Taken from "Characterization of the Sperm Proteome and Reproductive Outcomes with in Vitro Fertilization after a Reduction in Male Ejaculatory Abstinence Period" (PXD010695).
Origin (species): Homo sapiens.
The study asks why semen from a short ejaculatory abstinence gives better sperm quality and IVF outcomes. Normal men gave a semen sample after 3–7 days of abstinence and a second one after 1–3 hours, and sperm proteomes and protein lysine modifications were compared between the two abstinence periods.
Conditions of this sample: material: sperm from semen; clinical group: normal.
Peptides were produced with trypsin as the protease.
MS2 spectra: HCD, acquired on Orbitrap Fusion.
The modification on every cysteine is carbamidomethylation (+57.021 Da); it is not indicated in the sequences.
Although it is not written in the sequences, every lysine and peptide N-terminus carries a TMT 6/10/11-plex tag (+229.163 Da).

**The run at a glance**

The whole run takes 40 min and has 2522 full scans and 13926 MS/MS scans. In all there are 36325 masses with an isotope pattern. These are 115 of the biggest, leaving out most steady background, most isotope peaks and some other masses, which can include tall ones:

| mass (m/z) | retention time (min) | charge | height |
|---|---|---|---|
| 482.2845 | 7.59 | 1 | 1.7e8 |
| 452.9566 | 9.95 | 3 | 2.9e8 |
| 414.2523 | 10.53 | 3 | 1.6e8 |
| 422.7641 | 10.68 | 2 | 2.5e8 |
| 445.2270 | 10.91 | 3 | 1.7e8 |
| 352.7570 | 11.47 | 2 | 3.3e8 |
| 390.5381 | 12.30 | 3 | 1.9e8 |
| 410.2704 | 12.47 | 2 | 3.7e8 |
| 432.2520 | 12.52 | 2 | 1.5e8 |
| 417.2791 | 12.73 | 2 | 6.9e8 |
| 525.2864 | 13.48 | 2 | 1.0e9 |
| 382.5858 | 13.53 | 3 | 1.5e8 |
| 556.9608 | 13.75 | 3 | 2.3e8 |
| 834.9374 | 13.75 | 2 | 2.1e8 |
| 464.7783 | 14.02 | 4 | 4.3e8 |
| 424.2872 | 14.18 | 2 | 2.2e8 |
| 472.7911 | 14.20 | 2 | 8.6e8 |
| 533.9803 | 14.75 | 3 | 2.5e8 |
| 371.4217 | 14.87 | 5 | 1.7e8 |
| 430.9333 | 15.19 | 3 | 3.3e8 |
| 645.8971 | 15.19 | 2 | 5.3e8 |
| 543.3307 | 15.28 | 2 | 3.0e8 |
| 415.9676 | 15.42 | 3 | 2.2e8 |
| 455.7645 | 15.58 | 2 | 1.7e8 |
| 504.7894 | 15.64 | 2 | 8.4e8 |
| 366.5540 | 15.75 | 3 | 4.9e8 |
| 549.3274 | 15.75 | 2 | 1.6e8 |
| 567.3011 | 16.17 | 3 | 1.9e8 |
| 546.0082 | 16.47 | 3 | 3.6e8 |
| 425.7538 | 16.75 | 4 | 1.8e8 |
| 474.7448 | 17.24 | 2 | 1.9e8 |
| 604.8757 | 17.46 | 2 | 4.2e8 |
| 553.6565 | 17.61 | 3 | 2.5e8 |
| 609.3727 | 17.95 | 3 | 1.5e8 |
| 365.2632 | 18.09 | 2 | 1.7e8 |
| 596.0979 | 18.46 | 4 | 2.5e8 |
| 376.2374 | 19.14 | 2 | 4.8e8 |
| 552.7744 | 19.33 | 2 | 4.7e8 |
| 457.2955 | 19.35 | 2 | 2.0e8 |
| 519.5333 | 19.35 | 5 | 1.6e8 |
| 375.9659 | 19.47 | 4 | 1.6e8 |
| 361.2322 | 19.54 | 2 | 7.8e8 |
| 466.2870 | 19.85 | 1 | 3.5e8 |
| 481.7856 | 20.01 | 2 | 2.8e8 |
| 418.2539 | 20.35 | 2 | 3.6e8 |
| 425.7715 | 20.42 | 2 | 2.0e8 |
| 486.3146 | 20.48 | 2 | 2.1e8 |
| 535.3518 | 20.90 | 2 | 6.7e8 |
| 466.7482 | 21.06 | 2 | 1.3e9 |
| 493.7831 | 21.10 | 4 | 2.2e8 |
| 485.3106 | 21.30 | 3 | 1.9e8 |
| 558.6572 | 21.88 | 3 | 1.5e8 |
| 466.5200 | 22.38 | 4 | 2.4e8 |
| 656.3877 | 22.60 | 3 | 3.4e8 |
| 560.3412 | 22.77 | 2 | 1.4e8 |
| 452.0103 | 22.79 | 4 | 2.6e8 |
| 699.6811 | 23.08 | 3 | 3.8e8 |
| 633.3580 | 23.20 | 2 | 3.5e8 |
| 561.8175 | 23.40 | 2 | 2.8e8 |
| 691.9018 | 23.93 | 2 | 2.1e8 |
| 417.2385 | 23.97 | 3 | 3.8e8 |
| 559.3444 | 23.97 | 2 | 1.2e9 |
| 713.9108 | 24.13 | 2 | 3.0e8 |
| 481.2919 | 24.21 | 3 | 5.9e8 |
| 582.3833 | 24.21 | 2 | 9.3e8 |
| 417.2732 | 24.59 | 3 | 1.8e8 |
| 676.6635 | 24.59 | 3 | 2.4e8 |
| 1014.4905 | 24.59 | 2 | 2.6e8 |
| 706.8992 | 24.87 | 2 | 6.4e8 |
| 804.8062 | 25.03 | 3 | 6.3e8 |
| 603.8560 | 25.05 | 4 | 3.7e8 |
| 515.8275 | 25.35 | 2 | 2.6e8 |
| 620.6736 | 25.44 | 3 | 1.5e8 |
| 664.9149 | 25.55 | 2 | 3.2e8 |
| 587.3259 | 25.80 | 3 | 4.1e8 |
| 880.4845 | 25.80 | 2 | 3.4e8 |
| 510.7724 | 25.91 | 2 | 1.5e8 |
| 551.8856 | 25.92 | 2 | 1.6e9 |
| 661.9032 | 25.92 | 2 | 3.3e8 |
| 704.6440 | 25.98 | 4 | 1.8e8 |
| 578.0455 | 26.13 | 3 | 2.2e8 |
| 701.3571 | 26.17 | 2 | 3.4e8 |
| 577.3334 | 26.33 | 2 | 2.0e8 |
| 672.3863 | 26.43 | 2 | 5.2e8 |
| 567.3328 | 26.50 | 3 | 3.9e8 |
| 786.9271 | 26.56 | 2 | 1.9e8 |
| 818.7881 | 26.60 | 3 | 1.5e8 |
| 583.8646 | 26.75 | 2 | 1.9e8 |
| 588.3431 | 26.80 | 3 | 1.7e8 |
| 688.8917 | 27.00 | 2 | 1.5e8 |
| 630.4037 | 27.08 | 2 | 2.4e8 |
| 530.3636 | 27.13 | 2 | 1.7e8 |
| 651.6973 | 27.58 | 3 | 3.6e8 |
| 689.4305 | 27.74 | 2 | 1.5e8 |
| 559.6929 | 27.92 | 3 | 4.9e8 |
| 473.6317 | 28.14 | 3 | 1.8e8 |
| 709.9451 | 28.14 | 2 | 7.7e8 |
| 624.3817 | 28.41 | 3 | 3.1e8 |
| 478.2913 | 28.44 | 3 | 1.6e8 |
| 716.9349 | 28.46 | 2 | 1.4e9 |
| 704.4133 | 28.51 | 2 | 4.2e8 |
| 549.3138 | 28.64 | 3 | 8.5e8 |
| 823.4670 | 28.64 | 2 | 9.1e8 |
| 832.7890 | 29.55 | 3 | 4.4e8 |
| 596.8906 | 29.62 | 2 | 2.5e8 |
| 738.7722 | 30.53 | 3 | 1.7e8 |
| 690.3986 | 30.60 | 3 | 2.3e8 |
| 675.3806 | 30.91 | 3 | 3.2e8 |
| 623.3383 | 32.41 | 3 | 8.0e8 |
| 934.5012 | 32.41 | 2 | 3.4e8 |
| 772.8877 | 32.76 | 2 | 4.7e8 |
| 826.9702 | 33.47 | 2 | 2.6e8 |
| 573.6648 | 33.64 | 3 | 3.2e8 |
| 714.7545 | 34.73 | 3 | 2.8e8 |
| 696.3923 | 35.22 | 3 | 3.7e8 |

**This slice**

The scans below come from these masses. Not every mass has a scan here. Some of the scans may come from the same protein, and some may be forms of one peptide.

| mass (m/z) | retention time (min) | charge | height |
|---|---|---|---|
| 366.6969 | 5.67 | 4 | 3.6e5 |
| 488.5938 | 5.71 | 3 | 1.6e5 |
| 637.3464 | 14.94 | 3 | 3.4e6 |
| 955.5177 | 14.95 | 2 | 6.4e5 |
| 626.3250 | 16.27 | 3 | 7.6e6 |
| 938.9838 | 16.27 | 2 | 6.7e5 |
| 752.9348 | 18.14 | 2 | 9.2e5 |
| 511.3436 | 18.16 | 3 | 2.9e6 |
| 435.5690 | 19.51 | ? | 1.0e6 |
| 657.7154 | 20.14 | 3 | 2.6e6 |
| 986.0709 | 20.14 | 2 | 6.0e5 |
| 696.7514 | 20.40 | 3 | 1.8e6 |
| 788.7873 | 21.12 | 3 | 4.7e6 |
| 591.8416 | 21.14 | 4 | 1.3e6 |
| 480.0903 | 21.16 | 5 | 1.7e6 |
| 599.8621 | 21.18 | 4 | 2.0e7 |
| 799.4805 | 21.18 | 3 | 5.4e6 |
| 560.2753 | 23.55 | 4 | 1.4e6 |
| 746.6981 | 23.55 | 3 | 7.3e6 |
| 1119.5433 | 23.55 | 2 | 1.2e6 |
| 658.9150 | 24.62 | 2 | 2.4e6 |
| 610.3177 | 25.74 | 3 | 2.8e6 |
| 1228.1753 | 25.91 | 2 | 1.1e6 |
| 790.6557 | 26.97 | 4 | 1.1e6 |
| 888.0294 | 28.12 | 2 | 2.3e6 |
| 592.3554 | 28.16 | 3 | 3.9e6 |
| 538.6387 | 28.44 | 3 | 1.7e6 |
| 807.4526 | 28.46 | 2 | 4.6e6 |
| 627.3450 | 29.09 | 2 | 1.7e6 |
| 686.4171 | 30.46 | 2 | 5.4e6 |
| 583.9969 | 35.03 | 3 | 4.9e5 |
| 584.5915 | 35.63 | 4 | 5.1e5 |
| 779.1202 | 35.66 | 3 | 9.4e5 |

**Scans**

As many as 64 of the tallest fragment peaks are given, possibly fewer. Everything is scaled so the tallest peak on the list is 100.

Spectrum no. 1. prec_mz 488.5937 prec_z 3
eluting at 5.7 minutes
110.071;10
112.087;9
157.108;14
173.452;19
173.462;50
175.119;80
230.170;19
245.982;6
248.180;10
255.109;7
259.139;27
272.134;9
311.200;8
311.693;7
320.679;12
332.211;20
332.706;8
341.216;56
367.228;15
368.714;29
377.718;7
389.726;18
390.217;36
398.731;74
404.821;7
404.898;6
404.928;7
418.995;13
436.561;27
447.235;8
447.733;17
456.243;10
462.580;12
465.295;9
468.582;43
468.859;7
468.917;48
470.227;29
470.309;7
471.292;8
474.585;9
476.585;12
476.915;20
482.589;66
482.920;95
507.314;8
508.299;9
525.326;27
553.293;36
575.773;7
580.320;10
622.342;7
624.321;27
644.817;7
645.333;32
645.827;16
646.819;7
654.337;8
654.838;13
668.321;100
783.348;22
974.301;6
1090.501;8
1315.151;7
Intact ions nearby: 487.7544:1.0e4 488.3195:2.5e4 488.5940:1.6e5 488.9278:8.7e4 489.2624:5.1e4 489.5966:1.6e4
Best candidate: HADDDRPPRR
Posterior probability: 99%
Protein: Eukaryotic translation initiation factor 3 subunit A (EIF3A, Q14152)
Explained peaks:
- y1, 175.119
- y4, 525.326
- y5(2+), 341.216
- y6(2+), 398.731
- y7(2+), 456.243
- b1, 367.228
- b3, 553.293
- b4, 668.321
- b5, 783.348
- b6(2+), 470.227
- b9(2+), 645.333
- y1-H2O, 157.108
- y4-H2O, 507.314
- y4-NH3, 508.299
- y5-NH3(2+), 332.706
- y6-H2O(2+), 389.726
- y6-NH3(2+), 390.217
- y7-H2O(2+), 447.235
- y7-NH3(2+), 447.733
- parent-H2O(3+), 482.589
- parent-NH3(3+), 482.920
- int DR, 272.134
- Imm-H, 110.071
- Imm-R-NH3, 112.087
- cleaved tag, 230.170

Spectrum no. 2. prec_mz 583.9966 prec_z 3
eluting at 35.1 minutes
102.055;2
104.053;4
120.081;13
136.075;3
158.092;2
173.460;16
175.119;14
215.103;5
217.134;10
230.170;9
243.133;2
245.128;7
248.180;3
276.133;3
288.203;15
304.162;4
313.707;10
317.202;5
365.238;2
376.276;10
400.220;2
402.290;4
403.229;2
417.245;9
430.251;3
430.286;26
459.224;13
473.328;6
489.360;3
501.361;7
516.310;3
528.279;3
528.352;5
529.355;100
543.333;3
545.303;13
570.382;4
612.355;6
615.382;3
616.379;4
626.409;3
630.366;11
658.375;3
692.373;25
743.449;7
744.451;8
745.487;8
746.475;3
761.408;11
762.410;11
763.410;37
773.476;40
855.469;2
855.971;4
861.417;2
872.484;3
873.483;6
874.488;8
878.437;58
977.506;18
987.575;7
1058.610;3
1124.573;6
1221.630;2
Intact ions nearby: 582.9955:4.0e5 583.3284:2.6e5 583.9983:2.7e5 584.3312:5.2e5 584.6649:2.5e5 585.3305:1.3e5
Best candidate: SLVPFVDAFQLER
Posterior probability: 99%
Protein: Eukaryotic translation initiation factor 3 subunit A (EIF3A, Q14152)
Explained peaks:
- y1, 175.119
- y2, 304.162
- y3, 417.245
- y4, 545.303
- y5, 692.373
- y6, 763.410
- y7, 878.437
- y8, 977.506
- y9, 1124.573
- y10, 1221.630
- b1, 317.202
- b2, 430.286
- b3, 529.355
- b4, 626.409
- b5, 773.476
- b7, 987.575
- b8, 1058.610
- y1-NH3, 158.092
- y3-NH3, 400.220
- y4-NH3, 528.279
- y7-NH3, 861.417
- a2, 402.290
- a3, 501.361
- int VD, 215.103
- int PF-CO, 217.134
- int LE, 243.133
- int PF, 245.128
- int FQ, 276.133
- int PFVD, 459.224
- Imm-E, 102.055
- Imm-F, 120.081
- cleaved tag, 230.170

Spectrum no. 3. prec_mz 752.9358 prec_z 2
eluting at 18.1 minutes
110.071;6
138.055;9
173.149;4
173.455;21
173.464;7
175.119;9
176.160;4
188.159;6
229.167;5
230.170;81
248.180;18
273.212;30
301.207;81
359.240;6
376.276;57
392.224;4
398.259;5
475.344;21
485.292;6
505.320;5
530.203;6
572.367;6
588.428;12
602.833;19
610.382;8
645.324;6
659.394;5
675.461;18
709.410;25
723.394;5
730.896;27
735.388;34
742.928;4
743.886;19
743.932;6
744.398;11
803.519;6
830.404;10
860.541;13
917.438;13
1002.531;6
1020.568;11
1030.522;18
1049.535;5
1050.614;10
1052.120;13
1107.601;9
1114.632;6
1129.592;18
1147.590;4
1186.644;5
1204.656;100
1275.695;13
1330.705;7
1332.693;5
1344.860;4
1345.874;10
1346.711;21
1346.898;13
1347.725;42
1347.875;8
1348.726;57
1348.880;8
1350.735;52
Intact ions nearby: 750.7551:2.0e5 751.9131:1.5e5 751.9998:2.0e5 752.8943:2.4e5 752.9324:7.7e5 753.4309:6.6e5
Best candidate: APSCGQSLVK
Posterior probability: 99%
Protein: Ovochymase-2 (OVCH2, Q7RTZ1)
Explained peaks:
- y1, 376.276
- y2, 475.344
- y3, 588.428
- y4, 675.461
- y5, 803.519
- y6, 860.541
- y7, 1020.568
- y8, 1107.601
- y9, 1204.656
- y9(2+), 602.833
- b1, 301.207
- b2, 398.259
- b3, 485.292
- b4, 645.324
- b6, 830.404
- b7, 917.438
- b8, 1030.522
- b9, 1129.592
- y9-H2O, 1186.644
- a1, 273.212
- a8, 1002.531
- parent-H2O(2+), 743.932
- int PSCGQ, 530.203
- cleaved tag, 230.170

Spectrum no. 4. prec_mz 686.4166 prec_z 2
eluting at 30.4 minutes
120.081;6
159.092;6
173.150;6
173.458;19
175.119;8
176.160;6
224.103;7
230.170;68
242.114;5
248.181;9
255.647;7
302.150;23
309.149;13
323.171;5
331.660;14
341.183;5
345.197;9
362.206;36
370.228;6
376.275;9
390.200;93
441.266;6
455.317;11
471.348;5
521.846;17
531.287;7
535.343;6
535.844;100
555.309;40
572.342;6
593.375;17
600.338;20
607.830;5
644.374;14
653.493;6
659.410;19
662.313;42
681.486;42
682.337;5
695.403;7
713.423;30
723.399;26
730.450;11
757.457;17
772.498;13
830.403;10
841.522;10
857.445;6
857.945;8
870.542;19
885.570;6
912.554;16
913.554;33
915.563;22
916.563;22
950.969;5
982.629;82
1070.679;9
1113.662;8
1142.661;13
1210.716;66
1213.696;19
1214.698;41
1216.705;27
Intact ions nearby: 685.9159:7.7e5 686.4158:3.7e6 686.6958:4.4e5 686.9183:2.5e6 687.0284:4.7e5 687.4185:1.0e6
Best candidate: CPLLKPW
Posterior probability: 95%
Protein: Fructose-bisphosphate aldolase A (ALDOA, P04075)
Explained peaks:
- y2, 302.150
- y3, 659.410
- y4, 772.498
- y5, 885.570
- y6, 982.629
- b1, 390.200
- b3, 600.338
- b4, 713.423
- b5, 1070.679
- b5(2+), 535.844
- a1, 362.206
- a3, 572.342
- int PLLK, 681.486
- Imm-W, 159.092
- cleaved tag, 230.170

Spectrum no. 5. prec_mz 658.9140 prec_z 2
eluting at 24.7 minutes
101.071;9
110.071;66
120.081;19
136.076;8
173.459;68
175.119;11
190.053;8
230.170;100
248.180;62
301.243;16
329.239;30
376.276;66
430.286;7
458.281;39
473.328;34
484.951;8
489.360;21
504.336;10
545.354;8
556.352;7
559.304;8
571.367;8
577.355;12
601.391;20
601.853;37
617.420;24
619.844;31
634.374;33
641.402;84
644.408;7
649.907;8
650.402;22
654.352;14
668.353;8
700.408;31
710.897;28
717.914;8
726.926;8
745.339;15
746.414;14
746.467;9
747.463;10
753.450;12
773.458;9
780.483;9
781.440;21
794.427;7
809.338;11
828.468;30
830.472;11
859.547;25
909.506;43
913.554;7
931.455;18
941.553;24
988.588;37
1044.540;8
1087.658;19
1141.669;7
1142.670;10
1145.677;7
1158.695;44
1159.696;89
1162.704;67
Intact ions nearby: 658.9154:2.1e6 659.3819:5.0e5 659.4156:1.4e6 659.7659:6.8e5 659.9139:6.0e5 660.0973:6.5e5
Best candidate: VELEQLK
Posterior probability: 99%
Protein: Protein FAM114A2 (FAM114A2, Q9NRY5)
Explained peaks:
- y1, 376.276
- y2, 489.360
- y3, 617.420
- y4, 746.467
- y5, 859.547
- y6, 988.588
- b1, 329.239
- b2, 458.281
- b3, 571.367
- b4, 700.408
- b5, 828.468
- b6, 941.553
- a1, 301.243
- a2, 430.286
- a6, 913.554
- parent-H2O(2+), 649.907
- parent-NH3(2+), 650.402
- Imm-Q, 101.071
- cleaved tag, 230.170

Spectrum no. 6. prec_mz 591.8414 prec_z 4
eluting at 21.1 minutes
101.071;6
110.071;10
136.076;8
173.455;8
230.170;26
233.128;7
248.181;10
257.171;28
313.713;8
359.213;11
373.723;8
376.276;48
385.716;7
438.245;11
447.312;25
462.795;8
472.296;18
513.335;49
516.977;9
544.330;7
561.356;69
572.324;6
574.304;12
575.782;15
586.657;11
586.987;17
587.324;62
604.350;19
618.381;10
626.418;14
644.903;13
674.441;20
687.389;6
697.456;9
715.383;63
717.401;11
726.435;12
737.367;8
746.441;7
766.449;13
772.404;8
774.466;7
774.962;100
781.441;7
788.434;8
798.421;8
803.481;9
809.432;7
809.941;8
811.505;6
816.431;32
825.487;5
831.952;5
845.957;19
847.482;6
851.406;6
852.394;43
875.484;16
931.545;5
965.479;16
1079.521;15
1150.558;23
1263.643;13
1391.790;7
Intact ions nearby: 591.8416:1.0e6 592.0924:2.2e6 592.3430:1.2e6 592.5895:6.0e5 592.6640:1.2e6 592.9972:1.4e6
Best candidate: EIDQTPYKQEINAK
Posterior probability: 99%
Protein: Aldehyde oxidase (AOX1, Q06278)
Explained peaks:
- y1, 376.276
- y2, 447.312
- y3, 561.356
- y4, 674.441
- y5, 803.481
- y6, 931.545
- y7(2+), 644.903
- y8(2+), 726.435
- y9(2+), 774.962
- y9(3+), 516.977
- y10(2+), 825.487
- b1, 359.213
- b2, 472.296
- b3, 587.324
- b4, 715.383
- b5, 816.431
- b8(2+), 717.401
- b9(2+), 781.441
- b10(2+), 845.957
- y3-NH3, 544.330
- y9-NH3(2+), 766.449
- b5-H2O, 798.421
- a4, 687.389
- a5, 788.434
- int PYK, 618.381
- int PYKQ, 746.441
- int PYKQE, 875.484
- Imm-Q, 101.071
- Imm-Y, 136.076
- cleaved tag, 230.170

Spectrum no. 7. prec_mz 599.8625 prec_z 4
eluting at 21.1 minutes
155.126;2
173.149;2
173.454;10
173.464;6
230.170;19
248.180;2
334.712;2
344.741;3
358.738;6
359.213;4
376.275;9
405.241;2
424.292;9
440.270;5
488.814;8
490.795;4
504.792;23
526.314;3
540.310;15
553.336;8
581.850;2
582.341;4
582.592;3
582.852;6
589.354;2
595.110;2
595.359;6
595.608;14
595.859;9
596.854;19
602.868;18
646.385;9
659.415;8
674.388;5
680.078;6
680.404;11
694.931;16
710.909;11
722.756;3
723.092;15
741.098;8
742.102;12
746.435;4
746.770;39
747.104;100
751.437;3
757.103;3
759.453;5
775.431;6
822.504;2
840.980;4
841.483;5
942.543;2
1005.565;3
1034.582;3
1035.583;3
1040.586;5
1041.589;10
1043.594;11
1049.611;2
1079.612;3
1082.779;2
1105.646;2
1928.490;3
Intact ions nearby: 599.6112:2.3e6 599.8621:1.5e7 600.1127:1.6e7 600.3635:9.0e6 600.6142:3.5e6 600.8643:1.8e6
Best candidate: EKYEAIVEENKK
Posterior probability: 99%
Protein: c-Myc-binding protein (MYCBP, Q99417)
Explained peaks:
- y1, 376.275
- y3(2+), 424.292
- y4(2+), 488.814
- y5(2+), 553.336
- y6(2+), 602.868
- y7(2+), 659.415
- y8(2+), 694.931
- y9(2+), 759.453
- y10(2+), 840.980
- y11(3+), 680.078
- b1, 359.213
- b2(2+), 358.738
- b3(2+), 440.270
- b4(2+), 504.792
- b5, 1079.612
- b5(2+), 540.310
- b6(2+), 596.854
- b7(2+), 646.385
- b8(2+), 710.909
- b9(2+), 775.431
- b11(3+), 674.388
- parent-H2O(4+), 595.359
- parent-NH3(4+), 595.608
- cleaved tag, 230.170
- parent-NH3(4+)+i, 595.859
- y10(2+)+i, 841.483

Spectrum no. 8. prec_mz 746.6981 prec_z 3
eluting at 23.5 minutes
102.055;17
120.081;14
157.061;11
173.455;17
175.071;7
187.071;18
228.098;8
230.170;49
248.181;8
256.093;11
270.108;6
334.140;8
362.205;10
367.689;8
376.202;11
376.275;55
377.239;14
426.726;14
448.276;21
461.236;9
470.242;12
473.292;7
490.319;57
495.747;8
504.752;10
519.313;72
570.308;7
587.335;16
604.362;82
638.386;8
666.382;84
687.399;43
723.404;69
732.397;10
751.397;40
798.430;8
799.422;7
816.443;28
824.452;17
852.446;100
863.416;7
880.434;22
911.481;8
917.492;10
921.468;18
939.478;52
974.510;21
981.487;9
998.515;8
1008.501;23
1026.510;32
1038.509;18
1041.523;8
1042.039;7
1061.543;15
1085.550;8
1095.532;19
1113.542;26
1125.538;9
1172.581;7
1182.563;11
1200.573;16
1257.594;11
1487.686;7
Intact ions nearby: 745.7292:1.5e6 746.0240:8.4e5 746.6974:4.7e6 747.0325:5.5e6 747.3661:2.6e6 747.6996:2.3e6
Best candidate: FAAFGESSSSGTEM(+15.99)NNK
Posterior probability: 99%
Protein: Tubulin polymerization-promoting protein family member 2 (TPPP2, P59282)
Explained peaks:
- y1, 376.275
- y2, 490.319
- y3, 604.362
- y4, 751.397
- y4(2+), 376.202
- y5, 880.434
- y6, 981.487
- y7, 1038.509
- y8, 1125.538
- b1, 377.239
- b2, 448.276
- b3, 519.313
- b4, 666.382
- b5, 723.404
- b6, 852.446
- b7, 939.478
- b8, 1026.510
- b9, 1113.542
- b10, 1200.573
- b11, 1257.594
- b13, 1487.686
- y2-NH3, 473.292
- y3-NH3, 587.335
- y4-CH4SO, 687.399
- y4-NH3(2+), 367.689
- y5-CH4SO, 816.443
- y5-NH3, 863.416
- y6-CH4SO, 917.492
- y7-CH4SO, 974.510
- y8-CH4SO, 1061.543
- b7-H2O, 921.468
- b8-H2O, 1008.501
- b9-H2O, 1095.532
- b10-H2O, 1182.563
- a4, 638.386
- a6, 824.452
- a7, 911.481
- a8, 998.515
- a9, 1085.550
- a10, 1172.581
- int SS-H2O, 157.061
- int SS, 175.071
- int GE, 187.071
- int FGE, 334.140
- Imm-E, 102.055
- Imm-F, 120.081
- cleaved tag, 230.170

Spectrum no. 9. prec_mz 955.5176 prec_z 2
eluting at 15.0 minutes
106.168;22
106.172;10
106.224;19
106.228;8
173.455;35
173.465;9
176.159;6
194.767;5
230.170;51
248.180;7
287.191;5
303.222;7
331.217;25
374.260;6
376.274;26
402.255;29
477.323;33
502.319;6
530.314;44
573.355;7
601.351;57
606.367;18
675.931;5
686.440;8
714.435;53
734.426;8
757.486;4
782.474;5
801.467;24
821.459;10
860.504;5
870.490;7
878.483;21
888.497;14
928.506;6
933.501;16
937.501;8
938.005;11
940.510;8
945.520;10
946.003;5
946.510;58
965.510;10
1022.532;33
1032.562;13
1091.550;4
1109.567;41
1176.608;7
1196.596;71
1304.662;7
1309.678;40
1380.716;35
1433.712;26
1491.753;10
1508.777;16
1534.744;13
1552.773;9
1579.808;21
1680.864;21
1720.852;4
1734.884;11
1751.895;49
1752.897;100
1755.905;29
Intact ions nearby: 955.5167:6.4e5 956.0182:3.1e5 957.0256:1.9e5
Best candidate: TAQALSSGSGSQETK
Posterior probability: 99%
Protein: Serine/threonine-protein kinase OSR1 (OXSR1, O95747)
Explained peaks:
- y1, 376.274
- y2, 477.323
- y3, 606.367
- y4, 734.426
- y5, 821.459
- y6, 878.483
- y7, 965.510
- y8, 1022.532
- y9, 1109.567
- y10, 1196.596
- y11, 1309.678
- y12, 1380.716
- y13, 1508.777
- y14, 1579.808
- b1, 331.217
- b2, 402.255
- b3, 530.314
- b4, 601.351
- b5, 714.435
- b6, 801.467
- b7, 888.497
- b8, 945.520
- b9, 1032.562
- b11, 1176.608
- b12, 1304.662
- b13, 1433.712
- b14, 1534.744
- y9-H2O, 1091.550
- y13-NH3, 1491.753
- b7-H2O, 870.490
- a1, 303.222
- a2, 374.260
- a3, 502.319
- a4, 573.355
- a5, 686.440
- a7, 860.504
- parent-H2O(2+), 946.510
- cleaved tag, 230.170

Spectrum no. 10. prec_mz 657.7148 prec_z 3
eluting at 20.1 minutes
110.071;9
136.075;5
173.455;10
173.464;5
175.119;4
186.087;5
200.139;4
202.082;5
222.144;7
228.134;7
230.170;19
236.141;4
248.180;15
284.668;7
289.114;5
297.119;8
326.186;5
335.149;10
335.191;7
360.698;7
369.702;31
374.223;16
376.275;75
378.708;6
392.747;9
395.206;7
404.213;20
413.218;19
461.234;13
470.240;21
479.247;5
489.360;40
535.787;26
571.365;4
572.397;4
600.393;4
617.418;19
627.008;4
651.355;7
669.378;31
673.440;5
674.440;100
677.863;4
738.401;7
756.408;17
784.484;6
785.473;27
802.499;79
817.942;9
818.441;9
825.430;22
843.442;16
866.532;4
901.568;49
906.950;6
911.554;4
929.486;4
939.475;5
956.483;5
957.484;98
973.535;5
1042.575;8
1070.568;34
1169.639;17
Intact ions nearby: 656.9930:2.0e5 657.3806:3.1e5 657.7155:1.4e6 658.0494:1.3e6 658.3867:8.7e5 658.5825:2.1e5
Best candidate: GSPPTSSNIVQGQIK
Posterior probability: 99%
Protein: WD repeat-containing protein 7 (WDR7, Q9Y4E6)
Explained peaks:
- y1, 376.275
- y2, 489.360
- y3, 617.418
- y4, 674.440
- y5, 802.499
- y6, 901.568
- b2, 374.223
- b5, 669.378
- b6, 756.408
- b7, 843.442
- b8, 957.484
- b9, 1070.568
- b10, 1169.639
- y3-NH3, 600.393
- y5-NH3, 785.473
- b6-H2O, 738.401
- b7-H2O, 825.430
- b8-H2O, 939.475
- a8, 929.486
- a9, 1042.575
- int QG, 186.087
- int NI-CO, 200.139
- int SN, 202.082
- int NI, 228.134
- int SSN, 289.114
- cleaved tag, 230.170

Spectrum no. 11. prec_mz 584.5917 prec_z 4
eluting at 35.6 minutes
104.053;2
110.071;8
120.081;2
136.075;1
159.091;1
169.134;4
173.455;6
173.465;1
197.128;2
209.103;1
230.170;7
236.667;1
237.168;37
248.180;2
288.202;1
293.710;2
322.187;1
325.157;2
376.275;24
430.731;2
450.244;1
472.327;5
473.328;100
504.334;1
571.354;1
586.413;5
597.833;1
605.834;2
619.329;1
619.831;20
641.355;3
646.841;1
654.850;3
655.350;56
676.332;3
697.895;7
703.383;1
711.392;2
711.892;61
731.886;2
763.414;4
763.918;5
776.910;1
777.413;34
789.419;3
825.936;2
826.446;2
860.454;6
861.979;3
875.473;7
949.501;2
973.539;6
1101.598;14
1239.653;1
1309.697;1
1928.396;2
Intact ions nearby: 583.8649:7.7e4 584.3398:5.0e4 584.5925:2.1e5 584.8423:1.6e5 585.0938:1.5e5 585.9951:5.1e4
Best candidate: MWEIAIQHALMPVIPK
Posterior probability: 99%
Protein: Serine/threonine-protein kinase D1 (PRKD1, Q15139)
Explained peaks:
- y1, 376.275
- y2, 473.328
- y2(2+), 237.168
- y3, 586.413
- y3(2+), 293.710
- b3, 676.332
- b4, 789.419
- b5, 860.454
- b6, 973.539
- b7, 1101.598
- b8(2+), 619.831
- b9, 1309.697
- b9(2+), 655.350
- b10(2+), 711.892
- b11(2+), 777.413
- b12(2+), 825.936
- b13(2+), 875.473
- b9-NH3(2+), 646.841
- b10-NH3(2+), 703.383
- int PV-CO, 169.134
- int PV, 197.128
- int HA, 209.103
- int HAL, 322.187
- int AIQH, 450.244
- Imm-M, 104.053
- Imm-H, 110.071
- Imm-W, 159.091
- cleaved tag, 230.170

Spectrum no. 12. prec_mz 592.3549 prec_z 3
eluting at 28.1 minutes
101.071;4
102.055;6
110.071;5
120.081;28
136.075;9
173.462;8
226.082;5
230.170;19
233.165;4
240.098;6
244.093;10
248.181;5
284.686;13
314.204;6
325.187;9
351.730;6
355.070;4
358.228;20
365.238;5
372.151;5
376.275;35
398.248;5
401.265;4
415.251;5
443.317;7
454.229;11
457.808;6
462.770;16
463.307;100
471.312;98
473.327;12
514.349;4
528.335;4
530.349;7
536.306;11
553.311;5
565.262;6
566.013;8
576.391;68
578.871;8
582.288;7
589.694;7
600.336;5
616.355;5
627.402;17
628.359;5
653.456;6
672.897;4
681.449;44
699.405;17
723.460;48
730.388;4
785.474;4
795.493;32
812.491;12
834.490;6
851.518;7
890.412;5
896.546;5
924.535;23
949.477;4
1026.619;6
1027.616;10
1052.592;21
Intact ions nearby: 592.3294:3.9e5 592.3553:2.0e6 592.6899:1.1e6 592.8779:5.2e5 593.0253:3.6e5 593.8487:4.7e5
Best candidate: QIPLNEQFLSK
Posterior probability: 99%
Protein: Aldehyde oxidase (AOX1, Q06278)
Explained peaks:
- y1, 376.275
- y2, 463.307
- y3, 576.391
- y4, 723.460
- y5, 851.518
- b1, 358.228
- b2, 471.312
- b4, 681.449
- b5, 795.493
- b6, 924.535
- b7, 1052.592
- y5-NH3, 834.490
- a2, 443.317
- a4, 653.456
- int NE-H2O, 226.082
- int NE, 244.093
- int PLN, 325.187
- int NEQ, 372.151
- int PLNE, 454.229
- int PLNEQ, 582.288
- Imm-Q, 101.071
- Imm-E, 102.055
- Imm-F, 120.081
- cleaved tag, 230.170
Likely also present: GPIMALYSSPGPK (3+, m/z 592.67): y2 473.327, y3 530.349, y4 627.402, b5 699.405, b6 812.491

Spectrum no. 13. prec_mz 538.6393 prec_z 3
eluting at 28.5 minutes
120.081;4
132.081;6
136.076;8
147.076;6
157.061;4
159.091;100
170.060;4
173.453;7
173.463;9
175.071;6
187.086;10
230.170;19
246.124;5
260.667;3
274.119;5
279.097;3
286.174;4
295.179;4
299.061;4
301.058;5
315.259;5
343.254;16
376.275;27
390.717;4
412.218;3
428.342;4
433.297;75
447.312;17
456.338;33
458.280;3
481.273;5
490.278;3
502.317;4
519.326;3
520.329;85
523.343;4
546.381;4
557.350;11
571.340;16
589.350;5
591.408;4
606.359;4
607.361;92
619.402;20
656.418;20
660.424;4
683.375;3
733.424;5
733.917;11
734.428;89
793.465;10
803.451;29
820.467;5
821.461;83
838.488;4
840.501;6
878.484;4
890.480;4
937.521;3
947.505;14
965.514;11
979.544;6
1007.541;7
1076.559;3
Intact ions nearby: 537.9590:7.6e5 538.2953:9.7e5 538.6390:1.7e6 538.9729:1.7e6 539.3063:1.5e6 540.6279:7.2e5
Best candidate: LIYDSWSSGK
Posterior probability: 99%
Protein: Ketimine reductase mu-crystallin (CRYM, Q14894)
Explained peaks:
- y1, 376.275
- y2, 433.297
- y3, 520.329
- y3(2+), 260.667
- y4, 607.361
- b1, 343.254
- b2, 456.338
- b3, 619.402
- b4, 734.428
- b5, 821.461
- b6, 1007.541
- y3-H2O, 502.317
- y4-H2O, 589.350
- y4-H2O(2+), 295.179
- b5-H2O, 803.451
- b7-H2O, 1076.559
- a1, 315.259
- a2, 428.342
- a3, 591.408
- a5, 793.465
- a6, 979.544
- int SS-CO, 147.076
- int SS-H2O, 157.061
- int SS, 175.071
- int SW-CO, 246.124
- int SW, 274.119
- int YD, 279.097
- Imm-Y, 136.076
- Imm-W, 159.091
- cleaved tag, 230.170
Likely also present: DIVVPSLNVAK (3+, m/z 538.34): y2 447.312, b2 458.280, y3 546.381, b3 557.350, b4 656.418, y4 660.424, b6 840.501

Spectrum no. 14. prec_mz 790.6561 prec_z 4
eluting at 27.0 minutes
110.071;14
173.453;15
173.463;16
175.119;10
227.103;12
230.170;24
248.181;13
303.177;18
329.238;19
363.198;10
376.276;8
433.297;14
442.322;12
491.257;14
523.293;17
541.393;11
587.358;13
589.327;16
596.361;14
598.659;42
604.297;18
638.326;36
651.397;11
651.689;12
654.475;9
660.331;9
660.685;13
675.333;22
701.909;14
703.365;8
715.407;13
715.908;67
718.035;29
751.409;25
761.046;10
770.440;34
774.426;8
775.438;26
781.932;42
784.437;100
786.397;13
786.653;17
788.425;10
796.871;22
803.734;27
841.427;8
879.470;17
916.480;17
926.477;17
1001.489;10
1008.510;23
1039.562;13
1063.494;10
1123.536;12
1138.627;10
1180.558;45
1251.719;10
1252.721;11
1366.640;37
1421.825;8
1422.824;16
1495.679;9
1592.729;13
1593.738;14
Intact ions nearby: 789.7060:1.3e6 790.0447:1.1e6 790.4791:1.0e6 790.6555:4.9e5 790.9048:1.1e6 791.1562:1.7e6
Best candidate: VCDVLKQEHPEWGDEQLFQTSR
Posterior probability: 99%
Protein: Prostaglandin G/H synthase 2 (PTGS2, P35354)
Explained peaks:
- y1, 175.119
- y3, 363.198
- y4, 491.257
- y5, 638.326
- y6, 751.409
- y7, 879.470
- y8, 1008.510
- y9, 1123.536
- y10, 1180.558
- y11, 1366.640
- y12, 1495.679
- y13, 1592.729
- y13(2+), 796.871
- b1, 329.238
- b3, 604.297
- b4, 703.365
- b6(2+), 587.358
- b8(2+), 715.908
- b9(2+), 784.437
- b9(3+), 523.293
- b11(3+), 598.659
- b12(3+), 660.685
- b14(3+), 718.035
- b15(3+), 761.046
- b16(3+), 803.734
- b17(3+), 841.427
- b9-H2O(2+), 775.438
- parent-NH3(4+), 786.397
- int PE, 227.103
- Imm-H, 110.071
- cleaved tag, 230.170
- parent-NH3(4+)+i, 786.653
- y13+i, 1593.738

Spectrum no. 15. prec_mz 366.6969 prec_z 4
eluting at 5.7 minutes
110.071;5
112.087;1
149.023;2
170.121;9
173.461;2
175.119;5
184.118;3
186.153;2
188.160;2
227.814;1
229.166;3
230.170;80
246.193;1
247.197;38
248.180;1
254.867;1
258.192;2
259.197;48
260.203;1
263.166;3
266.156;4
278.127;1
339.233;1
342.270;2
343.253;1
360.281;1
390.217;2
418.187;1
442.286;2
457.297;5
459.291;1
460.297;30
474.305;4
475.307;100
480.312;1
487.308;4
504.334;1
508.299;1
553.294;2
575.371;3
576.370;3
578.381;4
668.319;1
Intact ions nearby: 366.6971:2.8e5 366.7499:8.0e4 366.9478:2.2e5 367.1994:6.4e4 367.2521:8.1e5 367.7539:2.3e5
The same neutral mass as scan 1, in a different charge state and at about the same time. Recurring here: that scan's b3, b4 and y1.
Best candidate: HADDDRPPRR
Posterior probability: 90%
Protein: Eukaryotic translation initiation factor 3 subunit A (EIF3A, Q14152)
Explained peaks:
- y1, 175.119
- y4(2+), 263.166
- y5(3+), 227.814
- y6(3+), 266.156
- b1(2+), 184.118
- b3, 553.294
- b4, 668.319
- y4-NH3, 508.299
- y6-NH3(2+), 390.217
- a1, 339.233
- Imm-H, 110.071
- Imm-R-NH3, 112.087
- cleaved tag, 230.170

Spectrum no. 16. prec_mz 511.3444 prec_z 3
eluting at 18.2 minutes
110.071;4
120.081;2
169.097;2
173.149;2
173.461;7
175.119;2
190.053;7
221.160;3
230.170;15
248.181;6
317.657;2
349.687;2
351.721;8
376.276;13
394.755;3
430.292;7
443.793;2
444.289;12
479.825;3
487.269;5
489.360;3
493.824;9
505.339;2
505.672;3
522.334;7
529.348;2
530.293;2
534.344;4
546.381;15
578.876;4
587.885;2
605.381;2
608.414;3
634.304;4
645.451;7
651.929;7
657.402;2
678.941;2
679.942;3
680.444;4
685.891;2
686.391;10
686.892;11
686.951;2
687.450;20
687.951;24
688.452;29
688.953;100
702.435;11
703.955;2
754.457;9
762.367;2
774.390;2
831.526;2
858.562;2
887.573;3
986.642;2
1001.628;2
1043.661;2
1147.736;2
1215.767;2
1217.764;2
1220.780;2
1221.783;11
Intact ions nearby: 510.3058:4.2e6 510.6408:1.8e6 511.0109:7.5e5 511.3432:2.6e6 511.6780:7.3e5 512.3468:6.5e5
Best candidate: SKGGVVGIK
Posterior probability: 99%
Protein: Fructose-bisphosphate aldolase A (ALDOA, P04075)
Explained peaks:
- y1, 376.276
- y2, 489.360
- y3, 546.381
- y4, 645.451
- y7, 858.562
- y8(2+), 608.414
- b4(2+), 394.755
- b5, 887.573
- b5(2+), 444.289
- b6, 986.642
- b6(2+), 493.824
- b7, 1043.661
- b7(2+), 522.334
- b8(2+), 578.876
- parent-H2O(3+), 505.339
- parent-NH3(3+), 505.672
- cleaved tag, 230.170

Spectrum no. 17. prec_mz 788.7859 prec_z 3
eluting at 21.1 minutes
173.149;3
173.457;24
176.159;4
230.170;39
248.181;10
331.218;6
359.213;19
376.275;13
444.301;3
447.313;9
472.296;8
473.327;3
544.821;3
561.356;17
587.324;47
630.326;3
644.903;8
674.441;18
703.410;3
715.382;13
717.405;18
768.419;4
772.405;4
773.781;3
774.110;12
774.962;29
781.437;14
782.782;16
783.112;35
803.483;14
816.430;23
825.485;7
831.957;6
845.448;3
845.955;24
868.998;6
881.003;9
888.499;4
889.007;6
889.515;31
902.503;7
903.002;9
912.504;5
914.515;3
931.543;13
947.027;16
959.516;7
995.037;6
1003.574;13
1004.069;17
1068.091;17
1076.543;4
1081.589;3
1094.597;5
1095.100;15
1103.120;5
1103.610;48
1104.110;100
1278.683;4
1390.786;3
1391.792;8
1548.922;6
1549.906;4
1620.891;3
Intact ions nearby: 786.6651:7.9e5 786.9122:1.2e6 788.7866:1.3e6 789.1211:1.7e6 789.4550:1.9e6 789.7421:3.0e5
The same neutral mass as scan 6, at another charge and at about the same time. Recurring here: that scan's y2, y3, y4, y5, y6, y7(2+), y9(2+) and y10(2+).
Best candidate: EIDQTPYKQEINAK
Posterior probability: 99%
Protein: Aldehyde oxidase (AOX1, Q06278)
Explained peaks:
- y1, 376.275
- y2, 447.313
- y3, 561.356
- y4, 674.441
- y5, 803.483
- y6, 931.543
- y7(2+), 644.903
- y9, 1548.922
- y9(2+), 774.962
- y10(2+), 825.485
- y11(2+), 889.515
- y12(2+), 947.027
- y13(2+), 1003.574
- b1, 359.213
- b2, 472.296
- b3, 587.324
- b4, 715.382
- b5, 816.430
- b7, 1076.543
- b8(2+), 717.405
- b9(2+), 781.437
- b10(2+), 845.955
- b11(2+), 902.503
- b12(2+), 959.516
- b13(2+), 995.037
- y6-NH3, 914.515
- y11-NH3(2+), 881.003
- a1, 331.218
- a2, 444.301
- parent-H2O(3+), 782.782
- parent-NH3(3+), 783.112
- cleaved tag, 230.170
- b11(2+)+i, 903.002
- y13(2+)+i, 1004.069

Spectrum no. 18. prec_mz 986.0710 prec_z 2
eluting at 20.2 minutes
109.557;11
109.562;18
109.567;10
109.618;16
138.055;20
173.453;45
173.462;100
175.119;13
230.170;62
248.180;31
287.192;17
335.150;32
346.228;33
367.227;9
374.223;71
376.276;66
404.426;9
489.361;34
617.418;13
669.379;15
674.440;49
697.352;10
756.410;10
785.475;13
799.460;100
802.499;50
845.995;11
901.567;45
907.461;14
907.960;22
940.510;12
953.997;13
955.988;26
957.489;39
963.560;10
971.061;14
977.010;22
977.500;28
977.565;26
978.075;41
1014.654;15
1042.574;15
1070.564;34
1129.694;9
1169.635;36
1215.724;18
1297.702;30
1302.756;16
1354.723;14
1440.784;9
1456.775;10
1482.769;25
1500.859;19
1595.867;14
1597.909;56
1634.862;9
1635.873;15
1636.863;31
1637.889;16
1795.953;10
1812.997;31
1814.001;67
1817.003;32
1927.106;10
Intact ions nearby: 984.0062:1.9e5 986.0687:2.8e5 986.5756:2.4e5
The same neutral mass as scan 10, in a different charge state and at about the same time. Recurring here: scan 10's b9, b10, y1, y2, y3, y4, y5 and y6.
Best candidate: GSPPTSSNIVQGQIK
Posterior probability: 99%
Protein: WD repeat-containing protein 7 (WDR7, Q9Y4E6)
Explained peaks:
- y1, 376.276
- y2, 489.361
- y3, 617.418
- y4, 674.440
- y5, 802.499
- y6, 901.567
- y7, 1014.654
- y9, 1215.724
- y10, 1302.756
- y12, 1500.859
- y13, 1597.909
- y13(2+), 799.460
- b1, 287.192
- b2, 374.223
- b5, 669.379
- b6, 756.410
- b8, 957.489
- b9, 1070.564
- b10, 1169.635
- b11, 1297.702
- b12, 1354.723
- b13, 1482.769
- b14, 1595.867
- y5-NH3, 785.475
- a2, 346.228
- a9, 1042.574
- parent-NH3(2+), 977.565
- cleaved tag, 230.170

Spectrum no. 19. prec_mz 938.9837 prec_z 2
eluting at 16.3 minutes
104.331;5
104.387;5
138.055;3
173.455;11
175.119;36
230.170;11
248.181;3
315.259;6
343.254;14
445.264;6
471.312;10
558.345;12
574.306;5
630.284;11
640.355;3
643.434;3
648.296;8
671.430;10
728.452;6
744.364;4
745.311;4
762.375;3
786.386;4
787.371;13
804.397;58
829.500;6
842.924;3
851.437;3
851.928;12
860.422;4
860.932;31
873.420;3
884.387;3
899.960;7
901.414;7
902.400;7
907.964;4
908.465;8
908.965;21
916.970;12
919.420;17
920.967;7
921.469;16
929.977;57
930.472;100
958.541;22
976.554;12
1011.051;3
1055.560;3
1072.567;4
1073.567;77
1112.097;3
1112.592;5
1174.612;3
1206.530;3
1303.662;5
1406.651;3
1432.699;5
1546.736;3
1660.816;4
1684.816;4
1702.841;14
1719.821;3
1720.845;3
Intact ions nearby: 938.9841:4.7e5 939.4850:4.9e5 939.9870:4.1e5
Best candidate: LQSIGTEN(+0.98)TEENRR
Posterior probability: 99%
Protein: Fructose-bisphosphate aldolase A (ALDOA, P04075)
Explained peaks:
- y1, 175.119
- y3, 445.264
- y4, 574.306
- y6, 804.397
- y7, 919.420
- y10, 1206.530
- y12, 1406.651
- b1, 343.254
- b2, 471.312
- b3, 558.345
- b4, 671.430
- b5, 728.452
- b6, 829.500
- b7, 958.541
- b8, 1073.567
- b9, 1174.612
- b10, 1303.662
- b11, 1432.699
- b12, 1546.736
- b13, 1702.841
- b13(2+), 851.928
- y6-H2O, 786.386
- y6-NH3, 787.371
- y7-H2O, 901.414
- y7-NH3, 902.400
- b8-H2O, 1055.560
- b13-H2O, 1684.816
- b13-H2O(2+), 842.924
- a1, 315.259
- a4, 643.434
- parent-H2O(2+), 929.977
- parent-NH3(2+), 930.472
- cleaved tag, 230.170

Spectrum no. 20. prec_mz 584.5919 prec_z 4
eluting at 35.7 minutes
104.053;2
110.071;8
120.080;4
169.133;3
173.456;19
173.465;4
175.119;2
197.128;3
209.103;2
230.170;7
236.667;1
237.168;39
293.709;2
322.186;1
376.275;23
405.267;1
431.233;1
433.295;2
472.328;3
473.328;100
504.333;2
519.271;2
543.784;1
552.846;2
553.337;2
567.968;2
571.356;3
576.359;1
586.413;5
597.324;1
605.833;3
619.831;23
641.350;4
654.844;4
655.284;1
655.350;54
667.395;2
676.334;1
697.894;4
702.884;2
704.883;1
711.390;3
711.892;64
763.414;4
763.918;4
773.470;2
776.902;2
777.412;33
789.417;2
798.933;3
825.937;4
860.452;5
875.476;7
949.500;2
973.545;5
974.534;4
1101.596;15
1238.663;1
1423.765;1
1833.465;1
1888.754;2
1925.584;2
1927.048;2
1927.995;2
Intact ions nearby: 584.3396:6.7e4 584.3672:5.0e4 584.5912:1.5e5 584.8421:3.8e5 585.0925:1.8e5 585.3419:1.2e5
The same precursor as scan 11 and at about the same time. Shared peaks include scan 11's b11(2+), b12(2+), b13(2+), y1, y2, y2(2+), y3 and y3(2+).
Best candidate: MWEIAIQHALMPVIPK
Posterior probability: 99%
Protein: Serine/threonine-protein kinase D1 (PRKD1, Q15139)
Explained peaks:
- y1, 376.275
- y2, 473.328
- y2(2+), 237.168
- y3, 586.413
- y3(2+), 293.709
- b3, 676.334
- b4, 789.417
- b5, 860.452
- b6, 973.545
- b7, 1101.596
- b8, 1238.663
- b8(2+), 619.831
- b9(2+), 655.350
- b10(2+), 711.892
- b11(2+), 777.412
- b12(2+), 825.937
- b13(2+), 875.476
- b10-H2O(2+), 702.884
- int PV-CO, 169.133
- int PV, 197.128
- int HA, 209.103
- int HAL, 322.186
- Imm-M, 104.053
- Imm-H, 110.071
- cleaved tag, 230.170

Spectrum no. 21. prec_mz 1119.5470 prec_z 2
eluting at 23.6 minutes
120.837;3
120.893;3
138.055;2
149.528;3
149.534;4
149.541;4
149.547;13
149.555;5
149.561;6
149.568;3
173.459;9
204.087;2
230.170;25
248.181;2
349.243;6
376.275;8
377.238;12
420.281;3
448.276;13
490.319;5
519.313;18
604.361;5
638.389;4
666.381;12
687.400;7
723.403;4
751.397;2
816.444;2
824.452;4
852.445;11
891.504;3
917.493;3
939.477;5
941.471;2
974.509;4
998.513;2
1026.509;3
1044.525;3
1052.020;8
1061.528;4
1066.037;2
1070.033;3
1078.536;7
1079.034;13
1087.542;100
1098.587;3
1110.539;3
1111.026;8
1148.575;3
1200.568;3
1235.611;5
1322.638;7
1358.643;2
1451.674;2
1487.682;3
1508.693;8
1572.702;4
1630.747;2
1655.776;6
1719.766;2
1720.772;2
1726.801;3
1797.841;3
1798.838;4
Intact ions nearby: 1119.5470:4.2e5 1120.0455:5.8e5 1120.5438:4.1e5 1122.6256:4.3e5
The same neutral mass as scan 8, in a different charge state and at about the same time. Recurring here: scan 8's b7, b8, b10, b13, y1, y2, y3 and y4.
Best candidate: FAAFGESSSSGTEM(+15.99)NNK
Posterior probability: 99%
Protein: Tubulin polymerization-promoting protein family member 2 (TPPP2, P59282)
Explained peaks:
- y1, 376.275
- y2, 490.319
- y3, 604.361
- y4, 751.397
- y13, 1572.702
- y14, 1719.766
- b1, 377.238
- b2, 448.276
- b3, 519.313
- b4, 666.381
- b5, 723.403
- b6, 852.445
- b7, 939.477
- b8, 1026.509
- b10, 1200.568
- b12, 1358.643
- b13, 1487.682
- y4-CH4SO, 687.400
- y5-CH4SO, 816.444
- y6-CH4SO, 917.493
- y7-CH4SO, 974.509
- y9-CH4SO, 1148.575
- y10-CH4SO, 1235.611
- y11-CH4SO, 1322.638
- y12-CH4SO, 1451.674
- y13-CH4SO, 1508.693
- y14-CH4SO, 1655.776
- y15-CH4SO, 1726.801
- y16-CH4SO, 1797.841
- a1, 349.243
- a2, 420.281
- a4, 638.389
- a6, 824.452
- a8, 998.513
- parent-CH4SO(2+), 1087.542
- parent-H2O(2+), 1110.539
- parent-NH3(2+), 1111.026
- cleaved tag, 230.170
- y14+i, 1720.772
- y16-CH4SO+i, 1798.838

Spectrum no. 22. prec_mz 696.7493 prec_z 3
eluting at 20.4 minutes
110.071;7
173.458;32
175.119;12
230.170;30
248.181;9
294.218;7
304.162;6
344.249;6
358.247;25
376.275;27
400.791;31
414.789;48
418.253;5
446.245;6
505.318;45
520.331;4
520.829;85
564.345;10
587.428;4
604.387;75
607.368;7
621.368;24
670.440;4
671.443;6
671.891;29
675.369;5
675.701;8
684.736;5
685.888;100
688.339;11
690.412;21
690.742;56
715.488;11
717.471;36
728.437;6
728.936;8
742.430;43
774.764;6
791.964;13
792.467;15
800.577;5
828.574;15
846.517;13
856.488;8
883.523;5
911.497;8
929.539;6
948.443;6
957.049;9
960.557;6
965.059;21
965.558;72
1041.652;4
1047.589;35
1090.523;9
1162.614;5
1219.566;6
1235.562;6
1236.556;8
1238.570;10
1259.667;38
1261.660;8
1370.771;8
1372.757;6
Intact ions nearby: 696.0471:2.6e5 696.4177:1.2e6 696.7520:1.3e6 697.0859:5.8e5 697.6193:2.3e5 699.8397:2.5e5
Best candidate: KQLPDSNEIVEK picked at isotope +1
Posterior probability: 99%
Protein: Prostaglandin G/H synthase 2 (PTGS2, P35354)
Explained peaks:
- y1, 376.275
- y2, 505.318
- y3, 604.387
- y4, 717.471
- y5, 846.517
- y6, 960.557
- y7, 1047.589
- y8, 1162.614
- y9, 1259.667
- y10, 1372.757
- b1, 587.428
- b1(2+), 294.218
- b2, 715.488
- b2(2+), 358.247
- b3, 828.574
- b3(2+), 414.789
- b5(2+), 520.829
- b6(2+), 564.345
- b7(2+), 621.368
- b8, 1370.771
- b8(2+), 685.888
- b9(2+), 742.430
- b10(2+), 791.964
- b11(2+), 856.488
- a3, 800.577
- parent-H2O(3+), 690.412
- parent-NH3(3+), 690.742
- cleaved tag, 230.170
- b10(2+)+i, 792.467

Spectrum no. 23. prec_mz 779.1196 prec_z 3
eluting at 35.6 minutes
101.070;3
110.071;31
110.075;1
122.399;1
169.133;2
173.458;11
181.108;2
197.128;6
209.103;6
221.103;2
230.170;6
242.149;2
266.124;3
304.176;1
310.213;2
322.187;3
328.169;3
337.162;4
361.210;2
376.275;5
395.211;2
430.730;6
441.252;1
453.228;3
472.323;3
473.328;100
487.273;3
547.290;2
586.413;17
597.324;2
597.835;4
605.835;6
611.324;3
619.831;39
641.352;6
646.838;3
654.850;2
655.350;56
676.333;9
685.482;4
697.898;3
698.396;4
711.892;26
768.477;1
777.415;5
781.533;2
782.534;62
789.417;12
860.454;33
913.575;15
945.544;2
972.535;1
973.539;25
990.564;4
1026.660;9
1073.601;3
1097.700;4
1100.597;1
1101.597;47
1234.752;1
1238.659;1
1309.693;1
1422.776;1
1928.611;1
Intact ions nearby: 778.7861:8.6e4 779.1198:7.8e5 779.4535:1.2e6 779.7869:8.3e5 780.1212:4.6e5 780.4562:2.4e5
The same neutral mass as scan 11, at another charge and at about the same time. Recurring here: scan 11's b8(2+), b9, b9(2+), b10(2+), b11(2+), y1, y2 and y3.
Best candidate: MWEIAIQHALMPVIPK
Posterior probability: 99%
Protein: Serine/threonine-protein kinase D1 (PRKD1, Q15139)
Explained peaks:
- y1, 376.275
- y2, 473.328
- y3, 586.413
- y4, 685.482
- y5, 782.534
- y6, 913.575
- y7, 1026.660
- y8, 1097.700
- y9, 1234.752
- b1, 361.210
- b2, 547.290
- b3, 676.333
- b4, 789.417
- b5, 860.454
- b6, 973.539
- b7, 1101.597
- b8, 1238.659
- b8(2+), 619.831
- b9, 1309.693
- b9(2+), 655.350
- b10, 1422.776
- b10(2+), 711.892
- b11(2+), 777.415
- b8-NH3(2+), 611.324
- b9-NH3(2+), 646.838
- a6, 945.544
- a7, 1073.601
- int PV-CO, 169.133
- int HA-CO, 181.108
- int PV, 197.128
- int HA, 209.103
- int IQ, 242.149
- int QH, 266.124
- int PVI, 310.213
- int HAL, 322.187
- int MPV, 328.169
- int QHA, 337.162
- int LMPV, 441.252
- int HALM, 453.228
- Imm-Q, 101.070
- Imm-H, 110.071
- cleaved tag, 230.170

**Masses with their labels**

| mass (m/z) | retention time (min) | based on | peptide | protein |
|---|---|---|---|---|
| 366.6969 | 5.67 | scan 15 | HADDDRPPRR | EIF3A |
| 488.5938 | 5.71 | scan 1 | HADDDRPPRR | EIF3A |
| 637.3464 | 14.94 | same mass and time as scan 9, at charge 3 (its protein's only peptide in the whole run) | TAQALSSGSGSQETK | OXSR1 (rests on one peptide) |
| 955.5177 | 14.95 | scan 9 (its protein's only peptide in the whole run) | TAQALSSGSGSQETK | OXSR1 (rests on one peptide) |
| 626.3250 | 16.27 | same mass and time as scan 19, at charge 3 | LQSIGTEN(+0.98)TEENRR | ALDOA |
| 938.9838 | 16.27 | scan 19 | LQSIGTEN(+0.98)TEENRR | ALDOA |
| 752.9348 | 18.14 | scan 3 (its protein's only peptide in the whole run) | APSCGQSLVK | OVCH2 (rests on one peptide) |
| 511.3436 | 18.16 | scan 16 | SKGGVVGIK | ALDOA |
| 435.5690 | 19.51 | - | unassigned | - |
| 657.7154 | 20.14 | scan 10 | GSPPTSSNIVQGQIK | WDR7 |
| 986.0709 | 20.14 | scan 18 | GSPPTSSNIVQGQIK | WDR7 |
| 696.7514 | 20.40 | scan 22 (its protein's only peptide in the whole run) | KQLPDSNEIVEK picked at isotope +1 | PTGS2 (rests on one peptide) |
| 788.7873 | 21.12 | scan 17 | EIDQTPYKQEINAK | AOX1 |
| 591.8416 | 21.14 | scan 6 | EIDQTPYKQEINAK | AOX1 |
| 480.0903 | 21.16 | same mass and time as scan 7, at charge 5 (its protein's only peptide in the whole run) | EKYEAIVEENKK | MYCBP (rests on one peptide) |
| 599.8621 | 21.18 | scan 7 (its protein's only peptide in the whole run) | EKYEAIVEENKK | MYCBP (rests on one peptide) |
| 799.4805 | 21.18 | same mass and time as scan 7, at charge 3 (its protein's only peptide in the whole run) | EKYEAIVEENKK | MYCBP (rests on one peptide) |
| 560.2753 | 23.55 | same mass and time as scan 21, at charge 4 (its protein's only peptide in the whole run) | FAAFGESSSSGTEM(+15.99)NNK | TPPP2 (rests on one peptide) |
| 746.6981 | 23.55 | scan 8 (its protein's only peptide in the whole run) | FAAFGESSSSGTEM(+15.99)NNK | TPPP2 (rests on one peptide) |
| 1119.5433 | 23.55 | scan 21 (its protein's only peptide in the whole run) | FAAFGESSSSGTEM(+15.99)NNK | TPPP2 (rests on one peptide) |
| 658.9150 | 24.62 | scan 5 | VELEQLK | FAM114A2 |
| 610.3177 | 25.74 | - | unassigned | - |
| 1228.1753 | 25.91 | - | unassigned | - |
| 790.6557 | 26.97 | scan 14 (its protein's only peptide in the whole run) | VCDVLKQEHPEWGDEQLFQTSR | PTGS2 (rests on one peptide) |
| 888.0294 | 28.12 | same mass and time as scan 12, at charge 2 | QIPLNEQFLSK | AOX1 |
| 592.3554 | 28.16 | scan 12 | QIPLNEQFLSK | AOX1 |
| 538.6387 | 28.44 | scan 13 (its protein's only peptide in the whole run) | LIYDSWSSGK | CRYM (rests on one peptide) |
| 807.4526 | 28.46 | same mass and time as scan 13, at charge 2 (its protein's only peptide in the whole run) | LIYDSWSSGK | CRYM (rests on one peptide) |
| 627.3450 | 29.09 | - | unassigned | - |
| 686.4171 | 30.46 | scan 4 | CPLLKPW | ALDOA |
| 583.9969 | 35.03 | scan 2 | SLVPFVDAFQLER | EIF3A |
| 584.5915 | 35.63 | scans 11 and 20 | MWEIAIQHALMPVIPK | PRKD1 |
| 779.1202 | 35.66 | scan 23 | MWEIAIQHALMPVIPK | PRKD1 |

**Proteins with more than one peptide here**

- Scans 1, 2 and 15: 2 peptides of Eukaryotic translation initiation factor 3 subunit A (EIF3A, Q14152). These scans cover residues 457-469 and 1011-1020 of its 1382 residues.
- Scans 4, 16 and 19: 3 peptides of Fructose-bisphosphate aldolase A (ALDOA, P04075). These scans cover residues 44-57, 100-108 and 290-296 of its 364 residues.
- Scans 6, 12 and 17: 2 peptides of Aldehyde oxidase (AOX1, Q06278). These scans cover residues 389-399 and 958-971 of its 1338 residues.
- Scans 14 and 22: 2 peptides of Prostaglandin G/H synthase 2 (PTGS2, P35354). These scans cover residues 155-166 and 298-319 of its 604 residues.